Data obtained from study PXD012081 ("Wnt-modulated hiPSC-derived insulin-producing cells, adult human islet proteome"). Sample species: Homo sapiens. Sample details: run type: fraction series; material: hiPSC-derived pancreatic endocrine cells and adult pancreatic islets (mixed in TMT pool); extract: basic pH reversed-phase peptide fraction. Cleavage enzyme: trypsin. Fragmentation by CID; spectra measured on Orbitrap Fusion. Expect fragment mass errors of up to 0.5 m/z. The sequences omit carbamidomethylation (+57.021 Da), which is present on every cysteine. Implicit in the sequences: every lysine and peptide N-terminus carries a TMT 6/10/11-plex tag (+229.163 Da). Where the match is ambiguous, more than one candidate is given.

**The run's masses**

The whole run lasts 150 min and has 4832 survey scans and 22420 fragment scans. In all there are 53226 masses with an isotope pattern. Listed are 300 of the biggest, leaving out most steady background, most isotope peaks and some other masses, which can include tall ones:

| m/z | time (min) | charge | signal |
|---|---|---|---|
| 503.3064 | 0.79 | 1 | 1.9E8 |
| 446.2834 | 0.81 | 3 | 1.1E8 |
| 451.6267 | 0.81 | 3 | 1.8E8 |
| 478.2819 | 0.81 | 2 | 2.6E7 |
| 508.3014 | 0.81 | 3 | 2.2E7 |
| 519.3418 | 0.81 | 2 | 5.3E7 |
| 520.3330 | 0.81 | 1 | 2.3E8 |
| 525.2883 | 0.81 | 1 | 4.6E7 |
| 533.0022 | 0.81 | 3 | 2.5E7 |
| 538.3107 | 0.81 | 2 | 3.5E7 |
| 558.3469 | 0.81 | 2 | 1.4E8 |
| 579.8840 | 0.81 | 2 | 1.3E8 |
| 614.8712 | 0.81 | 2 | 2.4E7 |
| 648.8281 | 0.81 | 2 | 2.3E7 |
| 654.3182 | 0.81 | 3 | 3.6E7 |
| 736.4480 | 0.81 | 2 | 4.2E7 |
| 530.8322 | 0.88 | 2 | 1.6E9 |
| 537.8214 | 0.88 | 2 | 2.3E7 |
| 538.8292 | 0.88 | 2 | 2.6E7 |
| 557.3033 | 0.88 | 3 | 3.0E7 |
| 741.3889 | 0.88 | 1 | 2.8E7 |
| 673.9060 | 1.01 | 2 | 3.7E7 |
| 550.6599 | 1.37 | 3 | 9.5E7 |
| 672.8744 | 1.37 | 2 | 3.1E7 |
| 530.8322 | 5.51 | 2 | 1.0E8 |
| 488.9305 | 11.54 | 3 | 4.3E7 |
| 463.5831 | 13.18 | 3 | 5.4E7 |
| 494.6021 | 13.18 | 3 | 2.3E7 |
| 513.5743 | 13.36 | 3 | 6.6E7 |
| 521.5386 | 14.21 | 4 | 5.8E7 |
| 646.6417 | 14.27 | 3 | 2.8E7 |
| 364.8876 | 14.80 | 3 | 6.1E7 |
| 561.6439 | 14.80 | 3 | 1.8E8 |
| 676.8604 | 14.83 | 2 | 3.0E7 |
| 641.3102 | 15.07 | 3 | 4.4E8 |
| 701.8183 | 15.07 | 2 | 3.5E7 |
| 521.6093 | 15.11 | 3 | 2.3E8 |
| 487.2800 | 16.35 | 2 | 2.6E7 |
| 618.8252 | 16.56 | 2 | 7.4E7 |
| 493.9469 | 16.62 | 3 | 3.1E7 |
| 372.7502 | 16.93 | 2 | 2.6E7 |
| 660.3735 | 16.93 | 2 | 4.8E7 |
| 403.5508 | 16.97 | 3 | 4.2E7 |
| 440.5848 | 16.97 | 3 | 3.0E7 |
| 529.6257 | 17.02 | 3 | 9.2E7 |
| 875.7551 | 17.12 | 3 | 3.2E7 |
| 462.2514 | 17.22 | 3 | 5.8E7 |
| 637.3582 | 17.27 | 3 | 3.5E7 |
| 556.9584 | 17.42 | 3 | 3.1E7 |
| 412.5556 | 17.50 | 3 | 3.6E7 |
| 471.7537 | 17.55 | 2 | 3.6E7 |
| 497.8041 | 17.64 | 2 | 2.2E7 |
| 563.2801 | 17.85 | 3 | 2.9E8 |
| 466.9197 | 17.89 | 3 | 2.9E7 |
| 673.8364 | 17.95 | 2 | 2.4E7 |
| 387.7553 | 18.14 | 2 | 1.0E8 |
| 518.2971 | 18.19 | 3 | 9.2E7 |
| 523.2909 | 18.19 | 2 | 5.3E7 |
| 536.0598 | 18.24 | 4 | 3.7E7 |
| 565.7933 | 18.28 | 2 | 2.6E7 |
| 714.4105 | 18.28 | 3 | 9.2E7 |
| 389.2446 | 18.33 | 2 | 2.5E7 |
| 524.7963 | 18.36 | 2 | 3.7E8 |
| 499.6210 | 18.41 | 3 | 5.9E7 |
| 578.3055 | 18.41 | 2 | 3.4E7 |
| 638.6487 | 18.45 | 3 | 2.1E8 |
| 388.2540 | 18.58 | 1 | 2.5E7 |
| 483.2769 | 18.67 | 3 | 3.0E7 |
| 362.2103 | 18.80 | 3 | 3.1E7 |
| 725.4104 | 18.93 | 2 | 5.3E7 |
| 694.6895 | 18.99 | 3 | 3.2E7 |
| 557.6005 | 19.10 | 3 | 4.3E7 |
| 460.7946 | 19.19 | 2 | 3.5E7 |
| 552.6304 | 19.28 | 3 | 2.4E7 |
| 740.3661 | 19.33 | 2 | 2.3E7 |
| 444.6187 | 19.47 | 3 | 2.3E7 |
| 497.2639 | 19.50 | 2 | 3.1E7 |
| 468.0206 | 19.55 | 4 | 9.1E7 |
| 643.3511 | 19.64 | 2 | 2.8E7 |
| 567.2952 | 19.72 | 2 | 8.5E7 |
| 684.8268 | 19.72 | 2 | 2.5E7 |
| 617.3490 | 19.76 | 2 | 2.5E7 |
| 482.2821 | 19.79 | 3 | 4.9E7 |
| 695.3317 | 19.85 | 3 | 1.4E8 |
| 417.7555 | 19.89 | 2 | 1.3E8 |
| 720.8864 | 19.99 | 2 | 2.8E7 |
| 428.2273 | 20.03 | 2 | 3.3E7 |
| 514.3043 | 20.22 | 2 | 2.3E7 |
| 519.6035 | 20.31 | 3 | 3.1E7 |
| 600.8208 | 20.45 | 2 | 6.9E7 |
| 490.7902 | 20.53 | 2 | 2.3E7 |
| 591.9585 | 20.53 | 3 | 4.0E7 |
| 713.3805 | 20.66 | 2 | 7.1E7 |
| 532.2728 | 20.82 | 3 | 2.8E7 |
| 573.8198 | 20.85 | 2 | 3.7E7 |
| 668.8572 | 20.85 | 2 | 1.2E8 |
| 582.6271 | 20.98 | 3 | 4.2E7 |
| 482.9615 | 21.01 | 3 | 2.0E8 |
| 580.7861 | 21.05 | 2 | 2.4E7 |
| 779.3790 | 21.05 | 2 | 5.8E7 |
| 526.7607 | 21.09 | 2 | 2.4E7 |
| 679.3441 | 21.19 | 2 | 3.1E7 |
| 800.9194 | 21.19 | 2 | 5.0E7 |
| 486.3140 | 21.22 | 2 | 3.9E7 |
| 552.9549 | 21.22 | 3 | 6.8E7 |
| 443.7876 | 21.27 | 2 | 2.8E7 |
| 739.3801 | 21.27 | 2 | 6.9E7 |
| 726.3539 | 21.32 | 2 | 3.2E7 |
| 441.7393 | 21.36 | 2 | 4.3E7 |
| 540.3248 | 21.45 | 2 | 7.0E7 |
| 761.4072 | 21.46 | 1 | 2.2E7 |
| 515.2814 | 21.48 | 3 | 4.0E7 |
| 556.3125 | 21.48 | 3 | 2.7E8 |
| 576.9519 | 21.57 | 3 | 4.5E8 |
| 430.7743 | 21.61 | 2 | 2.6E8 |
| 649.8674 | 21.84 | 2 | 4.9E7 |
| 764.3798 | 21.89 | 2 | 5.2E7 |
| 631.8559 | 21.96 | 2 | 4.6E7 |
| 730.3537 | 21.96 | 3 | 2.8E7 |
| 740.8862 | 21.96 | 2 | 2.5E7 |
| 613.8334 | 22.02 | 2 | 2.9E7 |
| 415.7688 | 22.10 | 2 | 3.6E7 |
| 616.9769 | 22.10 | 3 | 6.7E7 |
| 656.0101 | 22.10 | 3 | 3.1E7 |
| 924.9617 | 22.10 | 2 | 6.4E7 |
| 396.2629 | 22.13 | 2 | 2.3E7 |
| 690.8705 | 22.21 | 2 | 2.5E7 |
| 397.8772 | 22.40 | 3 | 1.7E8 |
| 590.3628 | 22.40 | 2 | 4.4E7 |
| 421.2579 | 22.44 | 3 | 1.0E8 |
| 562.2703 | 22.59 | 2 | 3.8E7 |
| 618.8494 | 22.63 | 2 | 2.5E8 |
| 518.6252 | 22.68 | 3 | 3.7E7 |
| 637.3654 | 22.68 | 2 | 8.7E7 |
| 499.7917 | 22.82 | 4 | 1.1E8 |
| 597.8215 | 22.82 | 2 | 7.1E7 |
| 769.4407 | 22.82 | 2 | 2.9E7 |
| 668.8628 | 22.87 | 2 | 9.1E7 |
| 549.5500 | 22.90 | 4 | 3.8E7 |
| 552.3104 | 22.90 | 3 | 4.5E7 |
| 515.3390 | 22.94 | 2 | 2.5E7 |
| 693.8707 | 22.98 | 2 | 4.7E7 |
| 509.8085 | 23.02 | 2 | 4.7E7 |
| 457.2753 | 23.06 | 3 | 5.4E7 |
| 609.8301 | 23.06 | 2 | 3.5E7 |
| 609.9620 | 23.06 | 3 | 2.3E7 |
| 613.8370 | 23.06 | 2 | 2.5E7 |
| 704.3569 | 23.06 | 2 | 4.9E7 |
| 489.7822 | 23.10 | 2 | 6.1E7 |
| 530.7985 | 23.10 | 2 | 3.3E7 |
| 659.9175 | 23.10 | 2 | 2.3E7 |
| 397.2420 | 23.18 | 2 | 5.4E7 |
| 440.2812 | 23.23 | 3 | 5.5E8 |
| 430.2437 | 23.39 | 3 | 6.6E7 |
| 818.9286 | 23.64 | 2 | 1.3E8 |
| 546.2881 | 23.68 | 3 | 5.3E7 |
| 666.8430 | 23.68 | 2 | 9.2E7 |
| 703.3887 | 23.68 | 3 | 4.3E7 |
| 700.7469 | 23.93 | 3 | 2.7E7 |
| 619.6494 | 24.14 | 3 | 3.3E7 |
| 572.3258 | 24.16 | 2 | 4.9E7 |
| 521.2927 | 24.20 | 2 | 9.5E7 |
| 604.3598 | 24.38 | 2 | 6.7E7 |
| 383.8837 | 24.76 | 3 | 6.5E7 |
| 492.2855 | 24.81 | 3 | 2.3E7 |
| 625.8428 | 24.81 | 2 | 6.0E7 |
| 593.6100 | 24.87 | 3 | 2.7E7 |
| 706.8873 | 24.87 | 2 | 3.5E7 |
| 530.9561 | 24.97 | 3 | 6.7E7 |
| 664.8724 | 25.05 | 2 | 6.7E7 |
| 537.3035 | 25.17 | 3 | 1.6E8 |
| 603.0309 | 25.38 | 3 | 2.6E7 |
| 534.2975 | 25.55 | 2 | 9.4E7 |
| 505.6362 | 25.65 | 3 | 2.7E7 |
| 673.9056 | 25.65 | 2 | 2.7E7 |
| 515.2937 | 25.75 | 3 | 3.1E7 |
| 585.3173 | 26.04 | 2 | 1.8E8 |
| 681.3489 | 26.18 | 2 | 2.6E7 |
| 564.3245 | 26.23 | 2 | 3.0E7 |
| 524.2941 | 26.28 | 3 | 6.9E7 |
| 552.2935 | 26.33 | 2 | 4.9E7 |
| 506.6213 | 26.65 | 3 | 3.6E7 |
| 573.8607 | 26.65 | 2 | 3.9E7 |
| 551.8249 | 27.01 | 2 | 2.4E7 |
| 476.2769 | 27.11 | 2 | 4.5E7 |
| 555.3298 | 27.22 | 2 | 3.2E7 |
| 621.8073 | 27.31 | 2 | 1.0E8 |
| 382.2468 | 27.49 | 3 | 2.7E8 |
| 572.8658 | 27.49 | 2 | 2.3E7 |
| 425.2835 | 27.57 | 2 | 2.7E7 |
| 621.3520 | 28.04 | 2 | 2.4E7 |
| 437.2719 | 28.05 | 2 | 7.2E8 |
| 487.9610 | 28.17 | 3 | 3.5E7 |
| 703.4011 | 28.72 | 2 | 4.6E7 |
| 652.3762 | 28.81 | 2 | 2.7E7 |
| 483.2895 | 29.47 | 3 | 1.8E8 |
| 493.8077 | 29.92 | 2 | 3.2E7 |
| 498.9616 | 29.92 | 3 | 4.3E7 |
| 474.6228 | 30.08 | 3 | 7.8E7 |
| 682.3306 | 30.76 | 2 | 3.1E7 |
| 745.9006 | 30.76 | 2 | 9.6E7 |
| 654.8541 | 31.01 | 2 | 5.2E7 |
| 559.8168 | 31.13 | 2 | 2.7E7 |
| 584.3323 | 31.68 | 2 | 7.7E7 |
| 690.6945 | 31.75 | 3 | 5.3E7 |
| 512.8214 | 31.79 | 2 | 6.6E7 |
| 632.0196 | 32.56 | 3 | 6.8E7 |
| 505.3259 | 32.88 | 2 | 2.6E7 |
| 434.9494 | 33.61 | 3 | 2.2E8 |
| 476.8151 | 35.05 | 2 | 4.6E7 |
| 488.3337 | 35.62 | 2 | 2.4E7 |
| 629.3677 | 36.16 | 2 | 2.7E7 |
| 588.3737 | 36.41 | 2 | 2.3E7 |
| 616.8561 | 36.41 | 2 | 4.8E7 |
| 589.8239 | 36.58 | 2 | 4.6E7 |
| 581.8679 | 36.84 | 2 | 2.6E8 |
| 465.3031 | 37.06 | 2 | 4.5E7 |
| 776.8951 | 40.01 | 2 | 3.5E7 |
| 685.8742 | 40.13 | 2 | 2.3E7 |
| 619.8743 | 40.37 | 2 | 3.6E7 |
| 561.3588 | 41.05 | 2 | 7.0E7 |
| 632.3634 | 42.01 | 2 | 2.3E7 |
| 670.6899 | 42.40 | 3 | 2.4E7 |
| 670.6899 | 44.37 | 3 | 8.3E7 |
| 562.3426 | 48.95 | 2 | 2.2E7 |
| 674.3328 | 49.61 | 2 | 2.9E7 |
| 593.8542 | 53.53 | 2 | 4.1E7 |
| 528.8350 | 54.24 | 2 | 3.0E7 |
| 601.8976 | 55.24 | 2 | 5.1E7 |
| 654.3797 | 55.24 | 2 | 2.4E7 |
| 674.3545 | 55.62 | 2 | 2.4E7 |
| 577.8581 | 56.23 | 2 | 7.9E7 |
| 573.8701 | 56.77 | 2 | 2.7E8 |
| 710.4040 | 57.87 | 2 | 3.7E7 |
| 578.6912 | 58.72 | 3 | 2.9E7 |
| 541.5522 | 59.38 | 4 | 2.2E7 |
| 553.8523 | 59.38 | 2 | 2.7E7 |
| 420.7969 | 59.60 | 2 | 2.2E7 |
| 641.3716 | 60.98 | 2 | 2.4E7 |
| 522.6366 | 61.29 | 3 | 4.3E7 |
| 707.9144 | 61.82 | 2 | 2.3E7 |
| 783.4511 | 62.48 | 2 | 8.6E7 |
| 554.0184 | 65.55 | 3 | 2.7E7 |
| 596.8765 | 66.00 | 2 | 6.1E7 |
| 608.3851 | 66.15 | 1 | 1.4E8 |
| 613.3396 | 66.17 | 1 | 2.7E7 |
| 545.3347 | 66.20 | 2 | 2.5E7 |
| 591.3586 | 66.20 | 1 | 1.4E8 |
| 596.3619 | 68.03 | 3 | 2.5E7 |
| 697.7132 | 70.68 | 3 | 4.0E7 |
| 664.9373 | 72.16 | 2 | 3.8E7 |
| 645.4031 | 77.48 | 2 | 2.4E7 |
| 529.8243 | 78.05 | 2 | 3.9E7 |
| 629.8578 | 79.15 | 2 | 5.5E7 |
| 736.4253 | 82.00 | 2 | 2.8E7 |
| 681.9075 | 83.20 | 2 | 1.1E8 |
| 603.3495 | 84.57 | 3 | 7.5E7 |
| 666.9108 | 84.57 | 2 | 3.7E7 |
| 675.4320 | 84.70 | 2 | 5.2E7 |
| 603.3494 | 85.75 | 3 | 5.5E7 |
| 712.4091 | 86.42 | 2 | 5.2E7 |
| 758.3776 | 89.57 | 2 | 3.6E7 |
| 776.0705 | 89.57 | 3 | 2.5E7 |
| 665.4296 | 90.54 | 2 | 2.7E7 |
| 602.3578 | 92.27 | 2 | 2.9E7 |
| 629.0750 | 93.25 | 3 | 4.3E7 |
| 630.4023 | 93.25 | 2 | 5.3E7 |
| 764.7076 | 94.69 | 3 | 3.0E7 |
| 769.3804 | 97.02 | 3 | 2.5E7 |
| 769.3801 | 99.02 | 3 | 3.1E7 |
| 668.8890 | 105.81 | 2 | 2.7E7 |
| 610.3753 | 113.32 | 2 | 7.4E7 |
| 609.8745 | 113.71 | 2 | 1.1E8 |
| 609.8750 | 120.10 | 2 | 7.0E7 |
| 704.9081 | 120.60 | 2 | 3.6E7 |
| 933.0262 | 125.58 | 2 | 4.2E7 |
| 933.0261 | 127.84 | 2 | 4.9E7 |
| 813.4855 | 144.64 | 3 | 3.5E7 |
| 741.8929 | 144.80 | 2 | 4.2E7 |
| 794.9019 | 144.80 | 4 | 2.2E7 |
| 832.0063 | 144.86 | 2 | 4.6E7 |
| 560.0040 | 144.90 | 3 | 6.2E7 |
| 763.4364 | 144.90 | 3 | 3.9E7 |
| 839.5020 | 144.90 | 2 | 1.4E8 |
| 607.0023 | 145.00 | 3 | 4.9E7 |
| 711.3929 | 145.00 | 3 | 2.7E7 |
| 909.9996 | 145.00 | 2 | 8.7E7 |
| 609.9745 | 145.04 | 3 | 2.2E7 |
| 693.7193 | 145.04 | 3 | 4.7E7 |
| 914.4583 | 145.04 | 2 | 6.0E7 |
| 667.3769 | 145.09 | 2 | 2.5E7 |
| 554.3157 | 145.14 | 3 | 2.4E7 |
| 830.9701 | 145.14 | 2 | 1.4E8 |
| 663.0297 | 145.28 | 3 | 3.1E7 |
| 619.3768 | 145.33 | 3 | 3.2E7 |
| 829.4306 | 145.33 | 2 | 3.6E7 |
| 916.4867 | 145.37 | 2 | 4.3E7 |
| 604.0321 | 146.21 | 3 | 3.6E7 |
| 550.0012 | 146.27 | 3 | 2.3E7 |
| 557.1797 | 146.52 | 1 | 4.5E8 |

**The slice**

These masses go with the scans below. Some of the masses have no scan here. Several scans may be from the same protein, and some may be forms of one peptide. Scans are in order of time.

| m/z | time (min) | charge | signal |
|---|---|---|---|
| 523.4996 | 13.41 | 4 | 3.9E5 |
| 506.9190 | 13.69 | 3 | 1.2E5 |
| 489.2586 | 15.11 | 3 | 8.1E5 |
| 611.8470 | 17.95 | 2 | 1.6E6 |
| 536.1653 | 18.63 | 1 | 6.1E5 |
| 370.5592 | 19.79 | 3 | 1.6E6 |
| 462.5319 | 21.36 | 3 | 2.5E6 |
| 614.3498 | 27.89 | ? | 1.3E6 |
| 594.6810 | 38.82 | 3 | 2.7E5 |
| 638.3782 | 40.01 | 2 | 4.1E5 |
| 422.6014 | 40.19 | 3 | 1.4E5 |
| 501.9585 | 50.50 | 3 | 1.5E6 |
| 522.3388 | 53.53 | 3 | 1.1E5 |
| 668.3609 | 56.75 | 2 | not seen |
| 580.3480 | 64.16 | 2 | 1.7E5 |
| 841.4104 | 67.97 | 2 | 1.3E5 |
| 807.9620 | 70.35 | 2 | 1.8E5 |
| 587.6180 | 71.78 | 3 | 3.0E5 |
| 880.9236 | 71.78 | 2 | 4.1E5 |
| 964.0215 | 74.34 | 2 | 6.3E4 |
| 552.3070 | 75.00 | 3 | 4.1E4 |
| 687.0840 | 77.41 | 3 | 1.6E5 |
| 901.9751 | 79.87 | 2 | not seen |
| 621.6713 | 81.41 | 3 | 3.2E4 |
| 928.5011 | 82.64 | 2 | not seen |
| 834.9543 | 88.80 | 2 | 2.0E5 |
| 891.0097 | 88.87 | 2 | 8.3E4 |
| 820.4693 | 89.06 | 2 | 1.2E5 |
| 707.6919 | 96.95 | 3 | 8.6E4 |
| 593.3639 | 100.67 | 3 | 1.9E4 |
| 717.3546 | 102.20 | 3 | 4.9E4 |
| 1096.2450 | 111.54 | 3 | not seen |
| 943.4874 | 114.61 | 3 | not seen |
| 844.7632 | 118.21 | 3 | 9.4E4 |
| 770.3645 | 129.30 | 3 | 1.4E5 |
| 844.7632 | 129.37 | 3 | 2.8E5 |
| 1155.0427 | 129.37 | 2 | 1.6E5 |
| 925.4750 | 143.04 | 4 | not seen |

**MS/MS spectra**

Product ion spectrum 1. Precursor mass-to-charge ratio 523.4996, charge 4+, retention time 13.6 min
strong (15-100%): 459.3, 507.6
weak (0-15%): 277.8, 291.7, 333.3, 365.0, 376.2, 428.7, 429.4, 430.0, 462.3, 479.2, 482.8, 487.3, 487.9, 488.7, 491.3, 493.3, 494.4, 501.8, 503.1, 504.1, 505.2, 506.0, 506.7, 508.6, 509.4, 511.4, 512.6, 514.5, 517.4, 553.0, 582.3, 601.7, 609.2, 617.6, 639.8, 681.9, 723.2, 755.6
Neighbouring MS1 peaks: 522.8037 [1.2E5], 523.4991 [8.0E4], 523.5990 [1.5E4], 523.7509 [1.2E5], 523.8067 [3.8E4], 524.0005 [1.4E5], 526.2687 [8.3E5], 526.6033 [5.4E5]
Labelled peaks:
  479.2 y8^2+
  617.6 y10^2+
  681.9 y11^2+
  582.3 b3
Assignment: QSHM(ox)EEFTPPSREDR [0.99]
Protein: Pre-mRNA cleavage complex 2 protein Pcf11 (PCF11, O94913)

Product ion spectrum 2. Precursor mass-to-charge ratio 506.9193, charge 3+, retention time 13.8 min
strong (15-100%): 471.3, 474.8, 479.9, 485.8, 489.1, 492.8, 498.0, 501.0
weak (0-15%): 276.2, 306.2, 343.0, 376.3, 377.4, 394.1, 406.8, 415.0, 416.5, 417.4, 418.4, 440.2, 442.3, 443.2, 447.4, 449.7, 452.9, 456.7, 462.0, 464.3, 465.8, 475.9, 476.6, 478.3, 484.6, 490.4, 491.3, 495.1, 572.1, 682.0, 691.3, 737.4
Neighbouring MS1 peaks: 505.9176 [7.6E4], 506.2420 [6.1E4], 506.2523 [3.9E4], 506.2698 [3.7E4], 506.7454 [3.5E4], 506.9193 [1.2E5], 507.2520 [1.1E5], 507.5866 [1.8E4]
Labelled peaks: none
Assignment: none found

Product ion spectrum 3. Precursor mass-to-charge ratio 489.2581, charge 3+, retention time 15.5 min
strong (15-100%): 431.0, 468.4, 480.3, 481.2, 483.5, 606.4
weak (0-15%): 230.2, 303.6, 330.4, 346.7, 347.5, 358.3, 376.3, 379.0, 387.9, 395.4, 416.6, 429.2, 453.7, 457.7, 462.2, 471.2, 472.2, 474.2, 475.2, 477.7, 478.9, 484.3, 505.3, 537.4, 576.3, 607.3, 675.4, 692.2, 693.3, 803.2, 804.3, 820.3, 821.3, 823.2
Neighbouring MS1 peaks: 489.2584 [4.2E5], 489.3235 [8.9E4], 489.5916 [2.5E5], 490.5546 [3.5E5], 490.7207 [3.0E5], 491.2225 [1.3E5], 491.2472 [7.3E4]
Labelled peaks:
  376.3 y1
  505.3 y2
  606.4 y3
  387.9 y5^2+
  692.2 b4
  346.7 b4^2+
  395.4 b5^2+
  431.0 b6^2+
  481.2 b7^2+
  358.3 y1-H2O
  472.2 b7-H2O^2+
  483.5 precursor-H2O^3+
  607.3 y3 isotope
  693.3 b4 isotope
Assignment: DAEM(ox)PATEK [0.99]
Protein: Filamin-A (FLNA, P21333)

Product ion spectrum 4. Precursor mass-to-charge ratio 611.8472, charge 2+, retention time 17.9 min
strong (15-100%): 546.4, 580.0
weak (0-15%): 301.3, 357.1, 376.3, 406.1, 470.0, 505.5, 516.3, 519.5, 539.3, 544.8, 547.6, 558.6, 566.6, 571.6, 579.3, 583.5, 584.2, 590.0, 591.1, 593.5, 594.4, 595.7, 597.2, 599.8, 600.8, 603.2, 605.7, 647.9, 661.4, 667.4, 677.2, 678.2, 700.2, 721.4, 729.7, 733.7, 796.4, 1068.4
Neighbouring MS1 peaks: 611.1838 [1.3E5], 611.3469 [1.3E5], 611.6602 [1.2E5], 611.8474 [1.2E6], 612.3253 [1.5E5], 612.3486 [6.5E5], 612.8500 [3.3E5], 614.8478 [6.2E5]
Labelled peaks:
  376.3 y1
  546.4 y3
  677.2 b4
  678.2 b4 isotope
Assignment: ANM(ox)DGLK [0.99]
Protein: Signal recognition particle 14 kDa protein (SRP14, P37108)

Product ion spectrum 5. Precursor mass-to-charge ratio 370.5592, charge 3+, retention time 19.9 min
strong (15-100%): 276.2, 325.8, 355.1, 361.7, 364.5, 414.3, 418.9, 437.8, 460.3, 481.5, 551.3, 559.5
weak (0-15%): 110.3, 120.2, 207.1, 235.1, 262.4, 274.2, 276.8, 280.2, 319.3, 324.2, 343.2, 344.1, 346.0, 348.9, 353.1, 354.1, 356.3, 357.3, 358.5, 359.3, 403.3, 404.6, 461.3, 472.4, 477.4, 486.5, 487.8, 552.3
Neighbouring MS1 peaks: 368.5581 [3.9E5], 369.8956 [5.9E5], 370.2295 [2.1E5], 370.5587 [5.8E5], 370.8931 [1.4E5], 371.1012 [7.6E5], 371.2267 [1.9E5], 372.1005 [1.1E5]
Labelled peaks:
  274.2 y2
  403.3 y3
  460.3 y4
  280.2 y5^2+
  348.9 y6^2+
  343.2 b1
  414.3 b2
  551.3 b3
  276.2 b3^2+
  325.8 b4^2+
  418.9 b6^2+
  364.5 precursor-H2O^3+
  461.3 y4 isotope
  552.3 b3 isotope
Assignment: LAHVGEVR [0.99]
Protein: Serpin B9 (SERPINB9, P50453)

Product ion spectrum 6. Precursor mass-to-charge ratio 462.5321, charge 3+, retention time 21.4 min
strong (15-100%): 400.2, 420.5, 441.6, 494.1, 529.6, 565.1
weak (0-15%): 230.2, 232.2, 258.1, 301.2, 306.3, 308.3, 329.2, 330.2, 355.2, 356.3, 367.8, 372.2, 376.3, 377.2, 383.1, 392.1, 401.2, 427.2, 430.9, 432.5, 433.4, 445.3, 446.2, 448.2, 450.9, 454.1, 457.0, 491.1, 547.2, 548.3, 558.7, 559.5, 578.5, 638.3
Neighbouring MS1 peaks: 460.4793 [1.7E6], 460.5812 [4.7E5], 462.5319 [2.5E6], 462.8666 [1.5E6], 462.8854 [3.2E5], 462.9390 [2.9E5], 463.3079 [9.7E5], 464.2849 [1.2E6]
Labelled peaks: none
Assignment: not identified

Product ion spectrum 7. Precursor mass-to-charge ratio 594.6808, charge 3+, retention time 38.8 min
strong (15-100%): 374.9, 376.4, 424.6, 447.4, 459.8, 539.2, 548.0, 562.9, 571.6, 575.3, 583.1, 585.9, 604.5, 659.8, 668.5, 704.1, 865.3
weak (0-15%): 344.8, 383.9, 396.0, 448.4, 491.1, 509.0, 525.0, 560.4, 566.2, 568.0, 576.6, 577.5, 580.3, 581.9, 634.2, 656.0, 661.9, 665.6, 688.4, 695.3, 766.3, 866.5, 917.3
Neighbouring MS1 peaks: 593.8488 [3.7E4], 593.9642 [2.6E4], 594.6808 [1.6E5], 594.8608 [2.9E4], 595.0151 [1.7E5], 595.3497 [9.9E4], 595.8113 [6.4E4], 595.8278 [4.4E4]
Labelled peaks:
  376.4 y1
  447.4 y2
  575.3 y3
  688.4 y4
  344.8 y4^2+
  917.3 y6
  509.0 y7^2+
  766.3 b5
  383.9 b5^2+
  865.3 b6
  491.1 b7^2+
  548.0 b8^2+
  604.5 b9^2+
  668.5 b10^2+
  704.1 b11^2+
  566.2 a3
  448.4 y2 isotope
  866.5 b6 isotope
Assignment: HLNATVN(deam)NLQAK [0.75]; HLNATVNN(deam)LQAK [0.20]
Same sequence; the site is what is uncertain.
Protein: Isoform 3 of Protein RUFY3 (RUFY3, Q7L099-3) (or a close relative)

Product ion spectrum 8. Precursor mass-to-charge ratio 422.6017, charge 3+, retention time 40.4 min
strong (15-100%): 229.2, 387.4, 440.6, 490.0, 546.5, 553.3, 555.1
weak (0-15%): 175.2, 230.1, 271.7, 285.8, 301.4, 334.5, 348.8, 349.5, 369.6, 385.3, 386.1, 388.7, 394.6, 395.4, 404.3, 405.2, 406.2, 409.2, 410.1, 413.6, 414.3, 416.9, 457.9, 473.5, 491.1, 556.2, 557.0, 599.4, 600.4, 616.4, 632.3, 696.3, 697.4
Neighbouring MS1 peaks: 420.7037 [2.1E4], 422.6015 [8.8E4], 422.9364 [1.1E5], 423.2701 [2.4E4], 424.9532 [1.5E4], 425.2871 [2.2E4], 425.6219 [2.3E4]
Labelled peaks:
  175.2 y1
  387.4 y3
  599.4 y5
  696.3 y6
  348.8 y6^2+
  405.2 y7^2+
  301.4 b1
  229.2 b2^2+
  440.6 b6^2+
  490.0 b7^2+
  546.5 b8^2+
  553.3 b3-NH3
  600.4 y5 isotope
  697.4 y6 isotope
Assignment: ARLPPDVLR [0.99]
Protein: DNA-dependent protein kinase catalytic subunit (PRKDC, P78527)

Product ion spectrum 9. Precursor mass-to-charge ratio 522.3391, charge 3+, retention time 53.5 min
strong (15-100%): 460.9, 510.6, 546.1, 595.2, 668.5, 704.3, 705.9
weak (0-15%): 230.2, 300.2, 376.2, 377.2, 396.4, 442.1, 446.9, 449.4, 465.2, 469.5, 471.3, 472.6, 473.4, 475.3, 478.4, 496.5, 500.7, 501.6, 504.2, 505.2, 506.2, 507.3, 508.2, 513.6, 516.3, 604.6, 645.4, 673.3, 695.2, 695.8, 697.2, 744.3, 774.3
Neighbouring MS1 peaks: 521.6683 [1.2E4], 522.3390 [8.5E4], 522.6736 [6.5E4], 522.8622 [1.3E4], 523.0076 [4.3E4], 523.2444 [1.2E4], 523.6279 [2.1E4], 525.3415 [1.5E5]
Labelled peaks:
  376.2 y1
  475.3 y2
  645.4 y4
  460.9 b4^2+
  510.6 b5^2+
  546.1 b6^2+
  595.2 y7^2+ or b7^2+
Assignment: FGKEVAVK [0.99]
Protein: DNA-dependent protein kinase catalytic subunit (PRKDC, P78527)

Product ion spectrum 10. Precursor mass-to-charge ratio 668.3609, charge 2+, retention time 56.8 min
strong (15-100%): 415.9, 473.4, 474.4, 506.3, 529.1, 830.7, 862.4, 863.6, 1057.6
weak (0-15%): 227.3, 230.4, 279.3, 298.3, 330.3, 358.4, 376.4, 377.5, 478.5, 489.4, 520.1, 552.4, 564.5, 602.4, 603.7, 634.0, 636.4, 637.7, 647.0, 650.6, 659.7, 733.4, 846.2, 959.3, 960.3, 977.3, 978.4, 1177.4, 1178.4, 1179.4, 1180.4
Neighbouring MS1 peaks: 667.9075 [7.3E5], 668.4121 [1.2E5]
Labelled peaks:
  733.4 b4
  659.7 precursor-H2O^2+
Assignment: M(ox)LQDLLSDR [0.35]; FLDEQAIDR [0.25]
Another sequence also explains some of the peaks.
Protein: Isoform 2 of Myomegalin (PDE4DIP, Q5VU43-2) (or a close relative), if the peptide is right

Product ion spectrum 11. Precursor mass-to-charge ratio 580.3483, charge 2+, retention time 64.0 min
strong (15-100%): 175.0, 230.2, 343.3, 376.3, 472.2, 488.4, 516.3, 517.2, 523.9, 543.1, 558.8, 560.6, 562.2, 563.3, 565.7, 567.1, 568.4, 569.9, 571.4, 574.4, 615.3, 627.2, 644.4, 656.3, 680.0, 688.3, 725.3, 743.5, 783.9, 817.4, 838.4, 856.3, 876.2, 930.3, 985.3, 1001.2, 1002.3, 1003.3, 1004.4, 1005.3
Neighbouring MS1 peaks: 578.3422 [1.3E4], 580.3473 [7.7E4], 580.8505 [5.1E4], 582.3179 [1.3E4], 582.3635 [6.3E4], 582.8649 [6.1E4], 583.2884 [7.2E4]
Labelled peaks:
  175.0 y1
  688.3 y6
  817.4 y7
  343.3 b1
  472.2 b2
  543.1 b3
  656.3 b4
  743.5 b5
  856.3 b6
  985.3 b7
  725.3 b5-H2O
  838.4 b6-H2O
  571.4 precursor-H2O^2+
Assignment: IEALSIER [0.99]
Protein: Isoform 2 of Myomegalin (PDE4DIP, Q5VU43-2) (or a close relative)

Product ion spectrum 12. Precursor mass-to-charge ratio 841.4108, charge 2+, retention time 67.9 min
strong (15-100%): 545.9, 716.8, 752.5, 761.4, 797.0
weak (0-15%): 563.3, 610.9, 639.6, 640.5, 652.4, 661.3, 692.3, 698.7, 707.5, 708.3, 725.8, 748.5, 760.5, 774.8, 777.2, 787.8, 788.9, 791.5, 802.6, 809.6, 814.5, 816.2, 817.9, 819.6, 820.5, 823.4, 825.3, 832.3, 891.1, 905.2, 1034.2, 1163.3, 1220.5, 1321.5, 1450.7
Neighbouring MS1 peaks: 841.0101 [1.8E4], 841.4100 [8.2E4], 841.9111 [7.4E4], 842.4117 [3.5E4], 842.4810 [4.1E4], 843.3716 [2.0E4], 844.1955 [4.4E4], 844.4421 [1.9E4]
Labelled peaks:
  777.2 y8
  891.1 y9
  563.3 b3
  692.3 b4
  791.5 b5
  905.2 b6
  1034.2 b7
  1163.3 b8
  1220.5 b9
  1321.5 b10
  1450.7 b11
  832.3 precursor-H2O^2+
Assignment: SFVEVNEEGTEAAA [0.90]
Protein: Serpin B9 (SERPINB9, P50453) (or a close relative)

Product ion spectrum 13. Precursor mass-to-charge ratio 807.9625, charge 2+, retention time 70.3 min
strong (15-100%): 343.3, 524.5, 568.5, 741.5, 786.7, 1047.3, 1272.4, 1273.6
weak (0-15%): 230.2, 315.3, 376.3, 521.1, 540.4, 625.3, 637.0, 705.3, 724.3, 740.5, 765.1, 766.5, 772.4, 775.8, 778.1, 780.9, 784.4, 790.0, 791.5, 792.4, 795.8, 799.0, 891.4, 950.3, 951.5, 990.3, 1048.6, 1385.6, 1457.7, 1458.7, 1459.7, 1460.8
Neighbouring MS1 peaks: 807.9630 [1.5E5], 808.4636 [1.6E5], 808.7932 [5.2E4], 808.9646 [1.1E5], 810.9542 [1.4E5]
Labelled peaks:
  625.3 y6
  724.3 y7
  950.3 y9
  1047.3 y10
  524.5 y10^2+
  1272.4 y12
  637.0 y12^2+
  891.4 b6
  990.3 b7
  315.3 a1
  540.4 a3
  343.3 b1 or y3
  568.5 b3 or y5
  799.0 precursor-H2O^2+
  951.5 y9 isotope
Assignment: LPQPPEVGPQPAR [0.99]
Protein: RNA-binding protein 33 (RBM33, Q96EV2)

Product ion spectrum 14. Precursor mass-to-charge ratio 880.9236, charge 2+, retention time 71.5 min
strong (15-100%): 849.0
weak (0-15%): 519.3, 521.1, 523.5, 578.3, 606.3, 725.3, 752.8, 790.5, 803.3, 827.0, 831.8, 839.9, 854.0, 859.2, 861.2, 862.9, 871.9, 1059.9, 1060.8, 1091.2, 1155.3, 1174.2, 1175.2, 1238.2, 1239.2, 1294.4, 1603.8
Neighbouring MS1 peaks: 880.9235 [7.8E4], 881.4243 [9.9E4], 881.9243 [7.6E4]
Labelled peaks:
  523.5 y2
  725.3 y4
  606.3 b3
  1238.2 b8
  871.9 precursor-H2O^2+
  1239.2 b8 isotope
Assignment: ECSPWM(ox)SDFK [0.90]
Protein: DNA-dependent protein kinase catalytic subunit (PRKDC, P78527)

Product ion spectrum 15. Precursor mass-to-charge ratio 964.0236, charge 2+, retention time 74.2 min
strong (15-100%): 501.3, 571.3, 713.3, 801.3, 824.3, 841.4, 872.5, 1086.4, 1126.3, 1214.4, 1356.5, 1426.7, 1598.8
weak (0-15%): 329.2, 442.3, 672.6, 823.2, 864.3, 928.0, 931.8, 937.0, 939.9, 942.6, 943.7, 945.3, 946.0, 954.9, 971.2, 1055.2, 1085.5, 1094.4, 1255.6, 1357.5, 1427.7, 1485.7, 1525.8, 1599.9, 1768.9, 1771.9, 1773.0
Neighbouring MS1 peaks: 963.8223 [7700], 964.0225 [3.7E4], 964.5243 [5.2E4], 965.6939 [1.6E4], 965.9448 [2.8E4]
Labelled peaks:
  501.3 y4
  713.3 y6
  841.4 y7
  1126.3 y10
  1255.6 y11
  1356.5 y12
  1485.7 y13
  1598.8 y14
  329.2 b1
  442.3 b2
  571.3 b3
  672.6 b4
  801.3 b5
  872.5 b6
  971.2 b7
  1086.4 b8
  1214.4 b9
  1426.7 b11
  1525.8 b12
  824.3 y7-NH3
  954.9 precursor-H2O^2+
  1357.5 y12 isotope
  1427.7 b11 isotope
  1599.9 y14 isotope
Assignment: VLETEAVDQPDVVQR [0.99]
Protein: Brefeldin A-inhibited guanine nucleotide-exchange protein 3 (ARFGEF3, Q5TH69)

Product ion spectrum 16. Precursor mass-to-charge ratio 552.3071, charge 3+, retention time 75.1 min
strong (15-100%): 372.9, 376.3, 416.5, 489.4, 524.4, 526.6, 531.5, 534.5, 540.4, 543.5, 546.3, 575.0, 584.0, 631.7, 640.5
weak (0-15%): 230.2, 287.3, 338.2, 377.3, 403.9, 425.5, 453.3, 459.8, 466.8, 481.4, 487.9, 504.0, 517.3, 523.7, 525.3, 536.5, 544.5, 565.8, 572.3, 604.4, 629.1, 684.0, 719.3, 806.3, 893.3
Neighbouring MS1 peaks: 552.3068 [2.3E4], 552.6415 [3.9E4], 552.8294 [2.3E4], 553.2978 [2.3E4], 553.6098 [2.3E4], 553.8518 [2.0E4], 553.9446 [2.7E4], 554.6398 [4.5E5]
Labelled peaks:
  376.3 y1
  489.4 y2
  604.4 y3
  425.5 y6^2+
  572.3 b3
  719.3 b4
  806.3 b5
  403.9 b5^2+
  893.3 b6
  526.6 b8^2+
  584.0 b9^2+
  640.5 b10^2+
  372.9 y5-H2O^2+
  459.8 y7-H2O^2+
  466.8 b7-H2O^2+
  517.3 b8-H2O^2+
  575.0 b9-H2O^2+
  546.3 precursor-H2O^3+
  377.3 y1 isotope
Assignment: IDNFSSGTDIK [0.99]
Protein: Serine/threonine-protein phosphatase 2A regulatory subunit B'' subunit alpha (PPP2R3A, Q06190)

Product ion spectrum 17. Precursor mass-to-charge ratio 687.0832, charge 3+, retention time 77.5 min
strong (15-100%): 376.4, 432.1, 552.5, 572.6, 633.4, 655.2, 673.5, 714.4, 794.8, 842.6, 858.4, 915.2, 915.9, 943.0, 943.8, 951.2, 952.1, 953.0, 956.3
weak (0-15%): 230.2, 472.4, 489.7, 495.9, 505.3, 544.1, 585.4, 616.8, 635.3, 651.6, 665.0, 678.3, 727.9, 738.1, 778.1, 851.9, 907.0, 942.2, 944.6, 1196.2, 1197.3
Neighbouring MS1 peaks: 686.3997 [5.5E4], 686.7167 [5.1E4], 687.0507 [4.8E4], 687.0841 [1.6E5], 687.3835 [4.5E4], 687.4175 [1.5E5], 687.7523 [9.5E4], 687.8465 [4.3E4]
Labelled peaks:
  376.4 y1
  505.3 y2
  633.4 y3
  495.9 y4^2+
  552.5 y5^2+
  616.8 y6^2+
  673.5 y7^2+
  738.1 y8^2+
  794.8 y9^2+
  858.4 y10^2+
  472.4 b2
  585.4 b3
  714.4 b4
  778.1 b9^2+
  842.6 b10^2+
Assignment: NQLELELKQEK [0.99]
Protein: Isoform 3 of Protein RUFY3 (RUFY3, Q7L099-3) (or a close relative)

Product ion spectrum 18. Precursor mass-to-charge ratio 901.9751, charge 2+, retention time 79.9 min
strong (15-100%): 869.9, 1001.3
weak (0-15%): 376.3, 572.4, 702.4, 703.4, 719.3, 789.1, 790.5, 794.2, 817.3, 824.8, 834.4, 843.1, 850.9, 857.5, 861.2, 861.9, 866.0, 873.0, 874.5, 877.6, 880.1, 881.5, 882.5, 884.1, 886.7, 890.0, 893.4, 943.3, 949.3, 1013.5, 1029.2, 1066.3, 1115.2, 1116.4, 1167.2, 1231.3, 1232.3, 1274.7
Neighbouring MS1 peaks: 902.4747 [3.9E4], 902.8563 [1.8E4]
Labelled peaks:
  1013.5 y9
  572.4 b3
  719.3 b4
  790.5 b5
  702.4 b4-NH3
  703.4 b4-NH3 isotope
Assignment: NLDFAPGVNM(ox)QPVR [0.60]
Protein: FRAS1-related extracellular matrix protein 2 (FREM2, Q5SZK8), if the peptide is right

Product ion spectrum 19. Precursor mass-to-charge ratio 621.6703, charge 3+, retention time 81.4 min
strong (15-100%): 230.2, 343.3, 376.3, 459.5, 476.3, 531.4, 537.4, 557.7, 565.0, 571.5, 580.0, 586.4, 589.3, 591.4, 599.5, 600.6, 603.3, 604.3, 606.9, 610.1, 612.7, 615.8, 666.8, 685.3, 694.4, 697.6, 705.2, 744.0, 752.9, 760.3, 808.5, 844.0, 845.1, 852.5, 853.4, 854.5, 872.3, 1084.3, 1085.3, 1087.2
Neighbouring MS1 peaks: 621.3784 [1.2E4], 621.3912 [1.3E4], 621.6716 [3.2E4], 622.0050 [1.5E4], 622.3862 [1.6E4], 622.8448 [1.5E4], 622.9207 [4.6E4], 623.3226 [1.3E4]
Labelled peaks:
  531.4 y5
  580.0 y11^2+
  694.4 y13^2+
  476.3 b2
  705.2 b4
  666.8 b10^2+
  752.9 b12^2+
  845.1 b14^2+
  565.0 b8-H2O^2+
  744.0 b12-H2O^2+
  615.8 precursor-H2O^3+
Assignment: MDNDRVVSSVATALR [0.90]
Protein: Plakophilin-4 (PKP4, Q99569)

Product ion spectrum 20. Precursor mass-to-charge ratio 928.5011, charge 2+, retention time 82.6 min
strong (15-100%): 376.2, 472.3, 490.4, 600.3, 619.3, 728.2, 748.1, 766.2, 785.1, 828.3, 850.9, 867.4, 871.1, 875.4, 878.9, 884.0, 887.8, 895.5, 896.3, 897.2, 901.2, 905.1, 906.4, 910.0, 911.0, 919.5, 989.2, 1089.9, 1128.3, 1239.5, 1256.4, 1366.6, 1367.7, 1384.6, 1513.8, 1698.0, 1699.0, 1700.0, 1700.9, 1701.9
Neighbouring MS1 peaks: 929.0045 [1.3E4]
Labelled peaks:
  376.2 y1
  490.4 y2
  619.3 y3
  766.2 y4
  867.4 y5
  1128.3 y8
  1256.4 y9
  1384.6 y10
  1513.8 y11
  472.3 b2
  600.3 b3
  728.2 b4
  785.1 b5
  989.2 b7
  1366.6 b10
  1239.5 y9-NH3
  919.5 precursor-H2O^2+
  1367.7 b10 isotope
Assignment: IEQQGGFTFENK [0.99]
Protein: Importin-8 (IPO8, O15397)

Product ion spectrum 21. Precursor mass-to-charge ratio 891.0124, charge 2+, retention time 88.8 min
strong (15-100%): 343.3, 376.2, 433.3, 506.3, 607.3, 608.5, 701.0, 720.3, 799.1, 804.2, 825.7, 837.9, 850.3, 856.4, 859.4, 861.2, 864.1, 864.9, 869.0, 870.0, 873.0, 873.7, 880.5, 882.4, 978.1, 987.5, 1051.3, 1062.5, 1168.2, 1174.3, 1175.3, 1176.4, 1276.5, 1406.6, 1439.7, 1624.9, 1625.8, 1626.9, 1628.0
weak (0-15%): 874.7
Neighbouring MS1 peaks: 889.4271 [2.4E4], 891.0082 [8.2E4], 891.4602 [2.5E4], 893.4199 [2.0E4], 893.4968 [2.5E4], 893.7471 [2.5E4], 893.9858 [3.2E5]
Labelled peaks:
  376.2 y1
  433.3 y2
  720.3 y5
  1174.3 y9
  343.3 b1
  506.3 b2
  607.3 b3
  882.4 precursor-H2O^2+
Assignment: IYTPVEESSIGK [0.90]
Protein: Anaphase-promoting complex subunit 10 (ANAPC10, Q9UM13)

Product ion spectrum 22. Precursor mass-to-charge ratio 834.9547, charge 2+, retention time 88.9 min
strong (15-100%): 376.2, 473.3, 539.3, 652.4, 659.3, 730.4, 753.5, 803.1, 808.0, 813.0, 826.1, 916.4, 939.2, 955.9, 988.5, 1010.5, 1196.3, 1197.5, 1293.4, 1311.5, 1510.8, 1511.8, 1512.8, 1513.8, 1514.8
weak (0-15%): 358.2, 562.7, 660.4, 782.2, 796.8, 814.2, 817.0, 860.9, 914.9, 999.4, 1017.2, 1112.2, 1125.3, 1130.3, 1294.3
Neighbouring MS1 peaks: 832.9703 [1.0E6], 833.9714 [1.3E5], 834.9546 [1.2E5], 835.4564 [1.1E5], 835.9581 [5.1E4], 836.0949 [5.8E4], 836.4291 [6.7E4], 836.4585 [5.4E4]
Labelled peaks:
  376.2 y1
  539.3 y2
  652.4 y3
  753.5 y4
  1010.5 y6
  1311.5 y9
  358.2 b1
  473.3 b2
  659.3 b4
  730.4 b5
  916.4 b6
  999.4 b7-H2O
  826.1 precursor-H2O^2+
  660.4 b4 isotope
Assignment: QDADAWTLYK [0.99]
Protein: Nonsense-mediated mRNA decay factor SMG5 (SMG5, Q9UPR3)

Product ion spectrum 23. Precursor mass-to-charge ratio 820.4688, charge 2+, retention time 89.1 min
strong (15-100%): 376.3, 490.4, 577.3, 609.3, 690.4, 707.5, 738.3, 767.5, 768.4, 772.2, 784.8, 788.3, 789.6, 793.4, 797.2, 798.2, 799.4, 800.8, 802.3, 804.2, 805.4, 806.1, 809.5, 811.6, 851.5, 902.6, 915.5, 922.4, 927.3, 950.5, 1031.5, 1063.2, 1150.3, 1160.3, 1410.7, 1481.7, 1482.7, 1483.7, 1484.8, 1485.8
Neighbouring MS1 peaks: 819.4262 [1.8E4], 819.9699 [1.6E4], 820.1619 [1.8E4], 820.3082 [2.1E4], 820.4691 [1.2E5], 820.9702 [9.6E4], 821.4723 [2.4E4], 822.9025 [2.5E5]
Labelled peaks:
  376.3 y1
  490.4 y2
  577.3 y3
  690.4 y4
  789.6 y5
  902.6 y6
  1031.5 y7
  609.3 b3
  738.3 b4
  851.5 b5
  950.5 b6
  922.4 a6
  811.6 precursor-H2O^2+
Assignment: SYEELVLSNK [0.99]
Protein: Bromodomain and WD repeat-containing protein 1 (BRWD1, Q9NSI6)

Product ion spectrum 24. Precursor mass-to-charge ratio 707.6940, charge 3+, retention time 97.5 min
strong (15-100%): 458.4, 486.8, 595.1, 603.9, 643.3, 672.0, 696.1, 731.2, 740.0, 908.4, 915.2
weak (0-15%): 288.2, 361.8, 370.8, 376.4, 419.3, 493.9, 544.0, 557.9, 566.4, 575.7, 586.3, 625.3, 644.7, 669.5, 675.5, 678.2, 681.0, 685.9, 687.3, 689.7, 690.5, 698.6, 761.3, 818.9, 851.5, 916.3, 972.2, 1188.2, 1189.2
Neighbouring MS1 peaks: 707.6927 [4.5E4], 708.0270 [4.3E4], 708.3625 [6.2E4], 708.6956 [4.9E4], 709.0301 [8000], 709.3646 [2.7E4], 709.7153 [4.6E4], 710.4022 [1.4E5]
Labelled peaks:
  288.2 y2
  761.3 y6
  915.2 y8
  458.4 y8^2+
  972.2 y9
  486.8 y9^2+
  544.0 y10^2+
  740.0 y14^2+
  603.9 b9^2+
  681.0 b11^2+
  625.3 b3-H2O
  566.4 b8-H2O^2+
  908.4 b15-H2O^2+
  595.1 b9-H2O^2+ or b9-NH3^2+
  731.2 y14-NH3^2+ or y14-H2O^2+
Assignment: YYSPPPTNGPGPNFDLR [0.99]
Protein: Decapping and exoribonuclease protein (DXO, O77932)

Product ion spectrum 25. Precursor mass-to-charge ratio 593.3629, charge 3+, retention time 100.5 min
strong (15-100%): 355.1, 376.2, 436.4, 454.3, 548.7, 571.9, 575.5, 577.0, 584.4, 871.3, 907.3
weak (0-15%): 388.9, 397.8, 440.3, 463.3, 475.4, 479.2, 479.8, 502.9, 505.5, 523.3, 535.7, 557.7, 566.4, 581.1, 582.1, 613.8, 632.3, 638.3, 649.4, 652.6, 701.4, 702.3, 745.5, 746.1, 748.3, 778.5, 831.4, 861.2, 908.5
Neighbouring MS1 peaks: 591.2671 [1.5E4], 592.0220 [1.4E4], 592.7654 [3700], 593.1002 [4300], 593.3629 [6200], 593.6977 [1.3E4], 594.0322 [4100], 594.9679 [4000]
Labelled peaks:
  376.2 y1
  475.4 y2
  871.3 y6
  436.4 y6^2+
  397.8 b5^2+
  907.3 b6
  454.3 b6^2+
  502.9 b7^2+
  652.6 b10^2+
  908.5 b6 isotope
Assignment: LHVSQIPPMAVK [0.95]
Protein: Pre-mRNA cleavage complex 2 protein Pcf11 (PCF11, O94913)

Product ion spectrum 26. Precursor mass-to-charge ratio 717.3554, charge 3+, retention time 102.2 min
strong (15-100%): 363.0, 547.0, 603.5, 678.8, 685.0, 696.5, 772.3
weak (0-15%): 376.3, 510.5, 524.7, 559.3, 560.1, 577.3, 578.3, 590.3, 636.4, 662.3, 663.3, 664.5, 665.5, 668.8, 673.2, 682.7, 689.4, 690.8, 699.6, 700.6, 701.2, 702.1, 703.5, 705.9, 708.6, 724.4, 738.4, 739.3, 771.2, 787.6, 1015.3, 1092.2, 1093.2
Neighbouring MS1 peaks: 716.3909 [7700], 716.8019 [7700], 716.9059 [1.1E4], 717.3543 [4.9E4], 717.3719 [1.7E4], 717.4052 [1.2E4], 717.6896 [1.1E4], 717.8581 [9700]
Labelled peaks: none
Assignment: not identified

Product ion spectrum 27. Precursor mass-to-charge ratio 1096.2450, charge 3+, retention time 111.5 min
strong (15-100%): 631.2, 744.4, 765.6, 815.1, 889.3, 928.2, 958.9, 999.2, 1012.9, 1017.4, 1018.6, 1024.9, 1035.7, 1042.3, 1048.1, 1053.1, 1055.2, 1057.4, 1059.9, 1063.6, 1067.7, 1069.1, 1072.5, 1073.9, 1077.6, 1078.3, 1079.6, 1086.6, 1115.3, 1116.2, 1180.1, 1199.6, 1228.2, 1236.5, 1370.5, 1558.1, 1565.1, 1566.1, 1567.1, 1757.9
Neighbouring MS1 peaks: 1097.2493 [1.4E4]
Labelled peaks:
  889.3 y7
  1115.3 y9
  765.6 y11^2+
  958.9 y14^2+
  1079.6 y16^2+
  1180.1 y18^2+
  1236.5 y19^2+
  631.2 b4
  744.4 b5
  928.2 b7
  999.2 b8
  1370.5 b11
  1086.6 b16^2+
  1199.6 b18^2+
  1228.2 b19^2+
  1077.6 b16-H2O^2+
  815.1 b6 or b13^2+
  1116.2 y9 isotope
Assignment: ASNELALAELEEEEGKPEGPANSSK [0.99]
Protein: Ras-related protein Rab-15 (RAB15, P59190)

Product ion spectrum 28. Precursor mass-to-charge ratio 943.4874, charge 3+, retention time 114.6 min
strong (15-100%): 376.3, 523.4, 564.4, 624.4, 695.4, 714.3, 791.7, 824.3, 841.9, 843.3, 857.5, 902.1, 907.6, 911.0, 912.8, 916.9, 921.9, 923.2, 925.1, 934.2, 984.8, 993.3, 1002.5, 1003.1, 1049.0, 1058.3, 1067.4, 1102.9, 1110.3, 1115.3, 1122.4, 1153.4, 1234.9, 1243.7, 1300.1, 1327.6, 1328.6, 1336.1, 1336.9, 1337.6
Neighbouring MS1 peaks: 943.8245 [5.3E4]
Labelled peaks:
  376.3 y1
  523.4 y2
  624.4 y3
  695.4 y4
  824.3 y5
  1115.3 y7
  993.3 y14^2+
  1122.4 y16^2+
  1243.7 y18^2+
  714.3 b4
  843.3 b5
  564.4 b7^2+
  857.5 b12^2+
  1003.1 b14^2+
  1067.4 b15^2+
  1102.9 b16^2+
  1153.4 b17^2+
  1049.0 y15-H2O^2+
  791.7 b11^2+ or y17^3+
  1058.3 y15^2+ or b15-H2O^2+
Assignment: INQEEQRPVQMMYQEATFK [0.99]
Protein: Serpin B9 (SERPINB9, P50453)

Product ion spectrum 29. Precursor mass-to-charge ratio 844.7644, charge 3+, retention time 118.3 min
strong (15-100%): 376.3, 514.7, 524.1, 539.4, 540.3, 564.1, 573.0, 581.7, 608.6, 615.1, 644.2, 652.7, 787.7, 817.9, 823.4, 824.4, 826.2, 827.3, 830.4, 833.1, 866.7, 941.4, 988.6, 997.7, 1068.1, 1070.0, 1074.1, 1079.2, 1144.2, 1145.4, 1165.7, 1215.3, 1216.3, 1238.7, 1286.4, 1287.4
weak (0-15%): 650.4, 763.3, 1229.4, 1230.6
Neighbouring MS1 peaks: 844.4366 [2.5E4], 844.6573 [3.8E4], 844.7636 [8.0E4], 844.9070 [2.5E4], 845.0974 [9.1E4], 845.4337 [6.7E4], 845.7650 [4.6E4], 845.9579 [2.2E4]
Labelled peaks:
  376.3 y1
  539.4 y2
  941.4 y6
  830.4 b6
  1144.2 b9
  1215.3 b10
  608.6 b10^2+
  1286.4 b11
  644.2 b11^2+
  997.7 b18^2+
  1079.2 b19^2+
  823.4 y5-NH3
  1229.4 y9-NH3
  650.4 y10-H2O^2+
  988.6 b18-H2O^2+
  1070.0 b19-H2O^2+
  540.3 y2 isotope
  1145.4 b9 isotope
  1216.3 b10 isotope
  1287.4 b11 isotope
Assignment: GAEDDLNTVAAGTM(ox)TGMLYK [0.85]
Protein: Mitochondrial import inner membrane translocase subunit Tim23B (TIMM23B, Q5SRD1) (or a close relative)

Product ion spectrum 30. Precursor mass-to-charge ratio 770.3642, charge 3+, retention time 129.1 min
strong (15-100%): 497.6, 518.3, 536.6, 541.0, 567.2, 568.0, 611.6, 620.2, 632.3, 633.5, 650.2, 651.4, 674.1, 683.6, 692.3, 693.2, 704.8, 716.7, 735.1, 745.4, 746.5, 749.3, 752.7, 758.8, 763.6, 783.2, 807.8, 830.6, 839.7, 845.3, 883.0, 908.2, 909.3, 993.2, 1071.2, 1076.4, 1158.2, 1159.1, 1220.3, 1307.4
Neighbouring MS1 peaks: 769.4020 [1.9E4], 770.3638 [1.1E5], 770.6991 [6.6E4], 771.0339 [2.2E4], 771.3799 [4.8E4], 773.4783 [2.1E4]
Labelled peaks:
  518.3 y4
  632.3 y5
  745.4 y6
  908.2 y7
  536.6 y8^2+
  1158.2 y9
  716.7 y12^2+
  650.2 b3
  497.6 b6^2+
  620.2 b9^2+
  783.2 b11^2+
  839.7 b12^2+
  830.6 y14^2+ or b12-H2O^2+
  651.4 b3 isotope
  746.5 y6 isotope
  909.3 y7 isotope
Assignment: EYQLN(deam)DSASYYLNDLDR [0.85]
Protein: Guanine nucleotide-binding protein G(i) subunit alpha-3 (GNAI3, P08754)

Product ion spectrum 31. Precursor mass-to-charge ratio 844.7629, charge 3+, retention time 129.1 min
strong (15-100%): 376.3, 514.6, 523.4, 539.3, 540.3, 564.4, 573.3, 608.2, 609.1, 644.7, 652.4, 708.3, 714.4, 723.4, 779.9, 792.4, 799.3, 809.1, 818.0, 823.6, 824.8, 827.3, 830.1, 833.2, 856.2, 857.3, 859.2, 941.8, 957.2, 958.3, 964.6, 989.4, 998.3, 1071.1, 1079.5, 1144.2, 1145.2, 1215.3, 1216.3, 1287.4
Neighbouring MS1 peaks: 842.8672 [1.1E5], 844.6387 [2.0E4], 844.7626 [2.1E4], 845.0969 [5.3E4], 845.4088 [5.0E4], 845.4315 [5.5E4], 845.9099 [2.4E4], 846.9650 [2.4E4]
Same precursor as scan 29, but 11 min later. A modification may sit on another residue here, which would move the fragments between the two sites. Recurring here: that scan's b9, b10, b10^2+, y1 and y2.
Labelled peaks:
  376.3 y1
  539.3 y2
  652.4 y3
  799.3 y4
  856.2 y5
  957.2 y6
  1144.2 b9
  1215.3 b10
  608.2 b10^2+
Assignment: GAEDDLNTVAAGTMTGM(ox)LYK [0.85]
Protein: Mitochondrial import inner membrane translocase subunit Tim23B (TIMM23B, Q5SRD1) (or a close relative)

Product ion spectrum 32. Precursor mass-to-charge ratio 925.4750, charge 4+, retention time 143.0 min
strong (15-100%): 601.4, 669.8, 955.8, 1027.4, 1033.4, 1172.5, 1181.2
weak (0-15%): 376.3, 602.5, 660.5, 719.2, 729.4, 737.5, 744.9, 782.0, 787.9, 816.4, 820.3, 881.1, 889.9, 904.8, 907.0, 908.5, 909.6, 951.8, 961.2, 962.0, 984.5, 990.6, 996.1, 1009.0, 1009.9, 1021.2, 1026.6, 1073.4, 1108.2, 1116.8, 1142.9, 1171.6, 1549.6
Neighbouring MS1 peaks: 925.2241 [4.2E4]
Labelled peaks:
  376.3 y1
  601.4 y3
  729.4 y4
  816.4 y5
  669.8 y10^2+
  908.5 b13^2+
  951.8 b14^2+
  1073.4 b17^2+
  1181.2 b19^2+
  787.9 b19^3+
  990.6 b25^3+
  1549.6 b26^2+
  1033.4 b26^3+
  889.9 y15-NH3^2+ or y15-H2O^2+
  955.8 b24-H2O^3+ or b24-NH3^3+
  1027.4 b26-H2O^3+ or y26^3+
  1172.5 b19-NH3^2+ or b19-H2O^2+
  602.5 y3 isotope
Assignment: VCEYVGTLEHNHFSDGASQPPLTISQPQK at M+1 [0.90]
Protein: Brefeldin A-inhibited guanine nucleotide-exchange protein 3 (ARFGEF3, Q5TH69)

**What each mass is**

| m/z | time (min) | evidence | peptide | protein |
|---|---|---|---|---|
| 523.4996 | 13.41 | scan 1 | QSHM(ox)EEFTPPSREDR | PCF11 |
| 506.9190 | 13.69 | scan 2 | no label | - |
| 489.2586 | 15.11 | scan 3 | DAEM(ox)PATEK | FLNA |
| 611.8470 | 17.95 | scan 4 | ANM(ox)DGLK | SRP14 |
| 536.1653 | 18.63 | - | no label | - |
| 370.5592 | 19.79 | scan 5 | LAHVGEVR | SERPINB9 |
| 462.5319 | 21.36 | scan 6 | no label | - |
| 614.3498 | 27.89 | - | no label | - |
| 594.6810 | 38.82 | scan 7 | HLNATVN(deam)NLQAK (site uncertain) | RUFY3 (or a close relative) |
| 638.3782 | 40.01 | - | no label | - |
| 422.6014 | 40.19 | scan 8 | ARLPPDVLR | PRKDC |
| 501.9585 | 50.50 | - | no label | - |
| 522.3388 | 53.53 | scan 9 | FGKEVAVK | PRKDC |
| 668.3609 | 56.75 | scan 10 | M(ox)LQDLLSDR (only a guess) | PDE4DIP (or a close relative), if the peptide is right |
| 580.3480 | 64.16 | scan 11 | IEALSIER | PDE4DIP (or a close relative) |
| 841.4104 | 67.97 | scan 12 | SFVEVNEEGTEAAA | SERPINB9 (or a close relative) |
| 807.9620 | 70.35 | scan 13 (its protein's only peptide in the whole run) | LPQPPEVGPQPAR | RBM33 (rests on one peptide) |
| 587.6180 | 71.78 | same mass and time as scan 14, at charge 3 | ECSPWM(ox)SDFK | PRKDC |
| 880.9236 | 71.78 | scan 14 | ECSPWM(ox)SDFK | PRKDC |
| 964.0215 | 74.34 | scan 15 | VLETEAVDQPDVVQR | ARFGEF3 |
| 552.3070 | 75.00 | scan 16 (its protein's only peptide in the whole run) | IDNFSSGTDIK | PPP2R3A (rests on one peptide) |
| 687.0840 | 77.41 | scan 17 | NQLELELKQEK | RUFY3 (or a close relative) |
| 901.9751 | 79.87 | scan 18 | NLDFAPGVNM(ox)QPVR (uncertain) | FREM2, if the peptide is right |
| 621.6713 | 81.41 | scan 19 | MDNDRVVSSVATALR | PKP4 |
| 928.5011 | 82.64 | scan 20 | IEQQGGFTFENK | IPO8 |
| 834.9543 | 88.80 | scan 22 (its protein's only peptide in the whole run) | QDADAWTLYK | SMG5 (rests on one peptide) |
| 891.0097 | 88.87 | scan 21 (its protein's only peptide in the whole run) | IYTPVEESSIGK | ANAPC10 (rests on one peptide) |
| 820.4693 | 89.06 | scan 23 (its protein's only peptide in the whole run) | SYEELVLSNK | BRWD1 (rests on one peptide) |
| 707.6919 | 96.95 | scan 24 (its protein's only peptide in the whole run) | YYSPPPTNGPGPNFDLR | DXO (rests on one peptide) |
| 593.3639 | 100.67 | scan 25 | LHVSQIPPMAVK | PCF11 |
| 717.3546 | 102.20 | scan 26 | no label | - |
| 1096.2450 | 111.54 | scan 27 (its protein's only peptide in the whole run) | ASNELALAELEEEEGKPEGPANSSK | RAB15 (rests on one peptide) |
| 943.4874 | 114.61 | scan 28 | INQEEQRPVQMMYQEATFK | SERPINB9 |
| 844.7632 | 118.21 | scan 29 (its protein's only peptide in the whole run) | GAEDDLNTVAAGTM(ox)TGMLYK | TIMM23B (or a close relative) (rests on one peptide) |
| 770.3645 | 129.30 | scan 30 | EYQLN(deam)DSASYYLNDLDR | GNAI3 |
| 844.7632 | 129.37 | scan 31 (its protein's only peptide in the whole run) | GAEDDLNTVAAGTMTGM(ox)LYK | TIMM23B (or a close relative) (rests on one peptide) |
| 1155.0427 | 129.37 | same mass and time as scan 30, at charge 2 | EYQLN(deam)DSASYYLNDLDR | GNAI3 |
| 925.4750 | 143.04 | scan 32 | VCEYVGTLEHNHFSDGASQPPLTISQPQK at M+1 | ARFGEF3 |

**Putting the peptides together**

- Scans 1 and 25: 2 peptides of Pre-mRNA cleavage complex 2 protein Pcf11 (PCF11, O94913). These scans cover residues 256-267 and 528-542 of its 1555 residues.
- Scans 5, 12 and 28: 3 peptides of Serpin B9 (SERPINB9, P50453). These scans cover residues 187-213 and 318-331 of its 376 residues. 1 of the peptides could also come from a close relative.
- Scans 7 and 17: 2 peptides of Isoform 3 of Protein RUFY3 (RUFY3, Q7L099-3). These scans cover residues 273-284 and 487-497 of its 620 residues. Each could also come from a close relative.
- Scans 8, 9 and 14: 3 peptides of DNA-dependent protein kinase catalytic subunit (PRKDC, P78527). These scans cover residues 710-717, 2914-2922 and 3682-3691 of its 4128 residues.
- Scans 15 and 32: 2 peptides of Brefeldin A-inhibited guanine nucleotide-exchange protein 3 (ARFGEF3, Q5TH69). These scans cover residues 551-565 and 1017-1045 of its 2177 residues.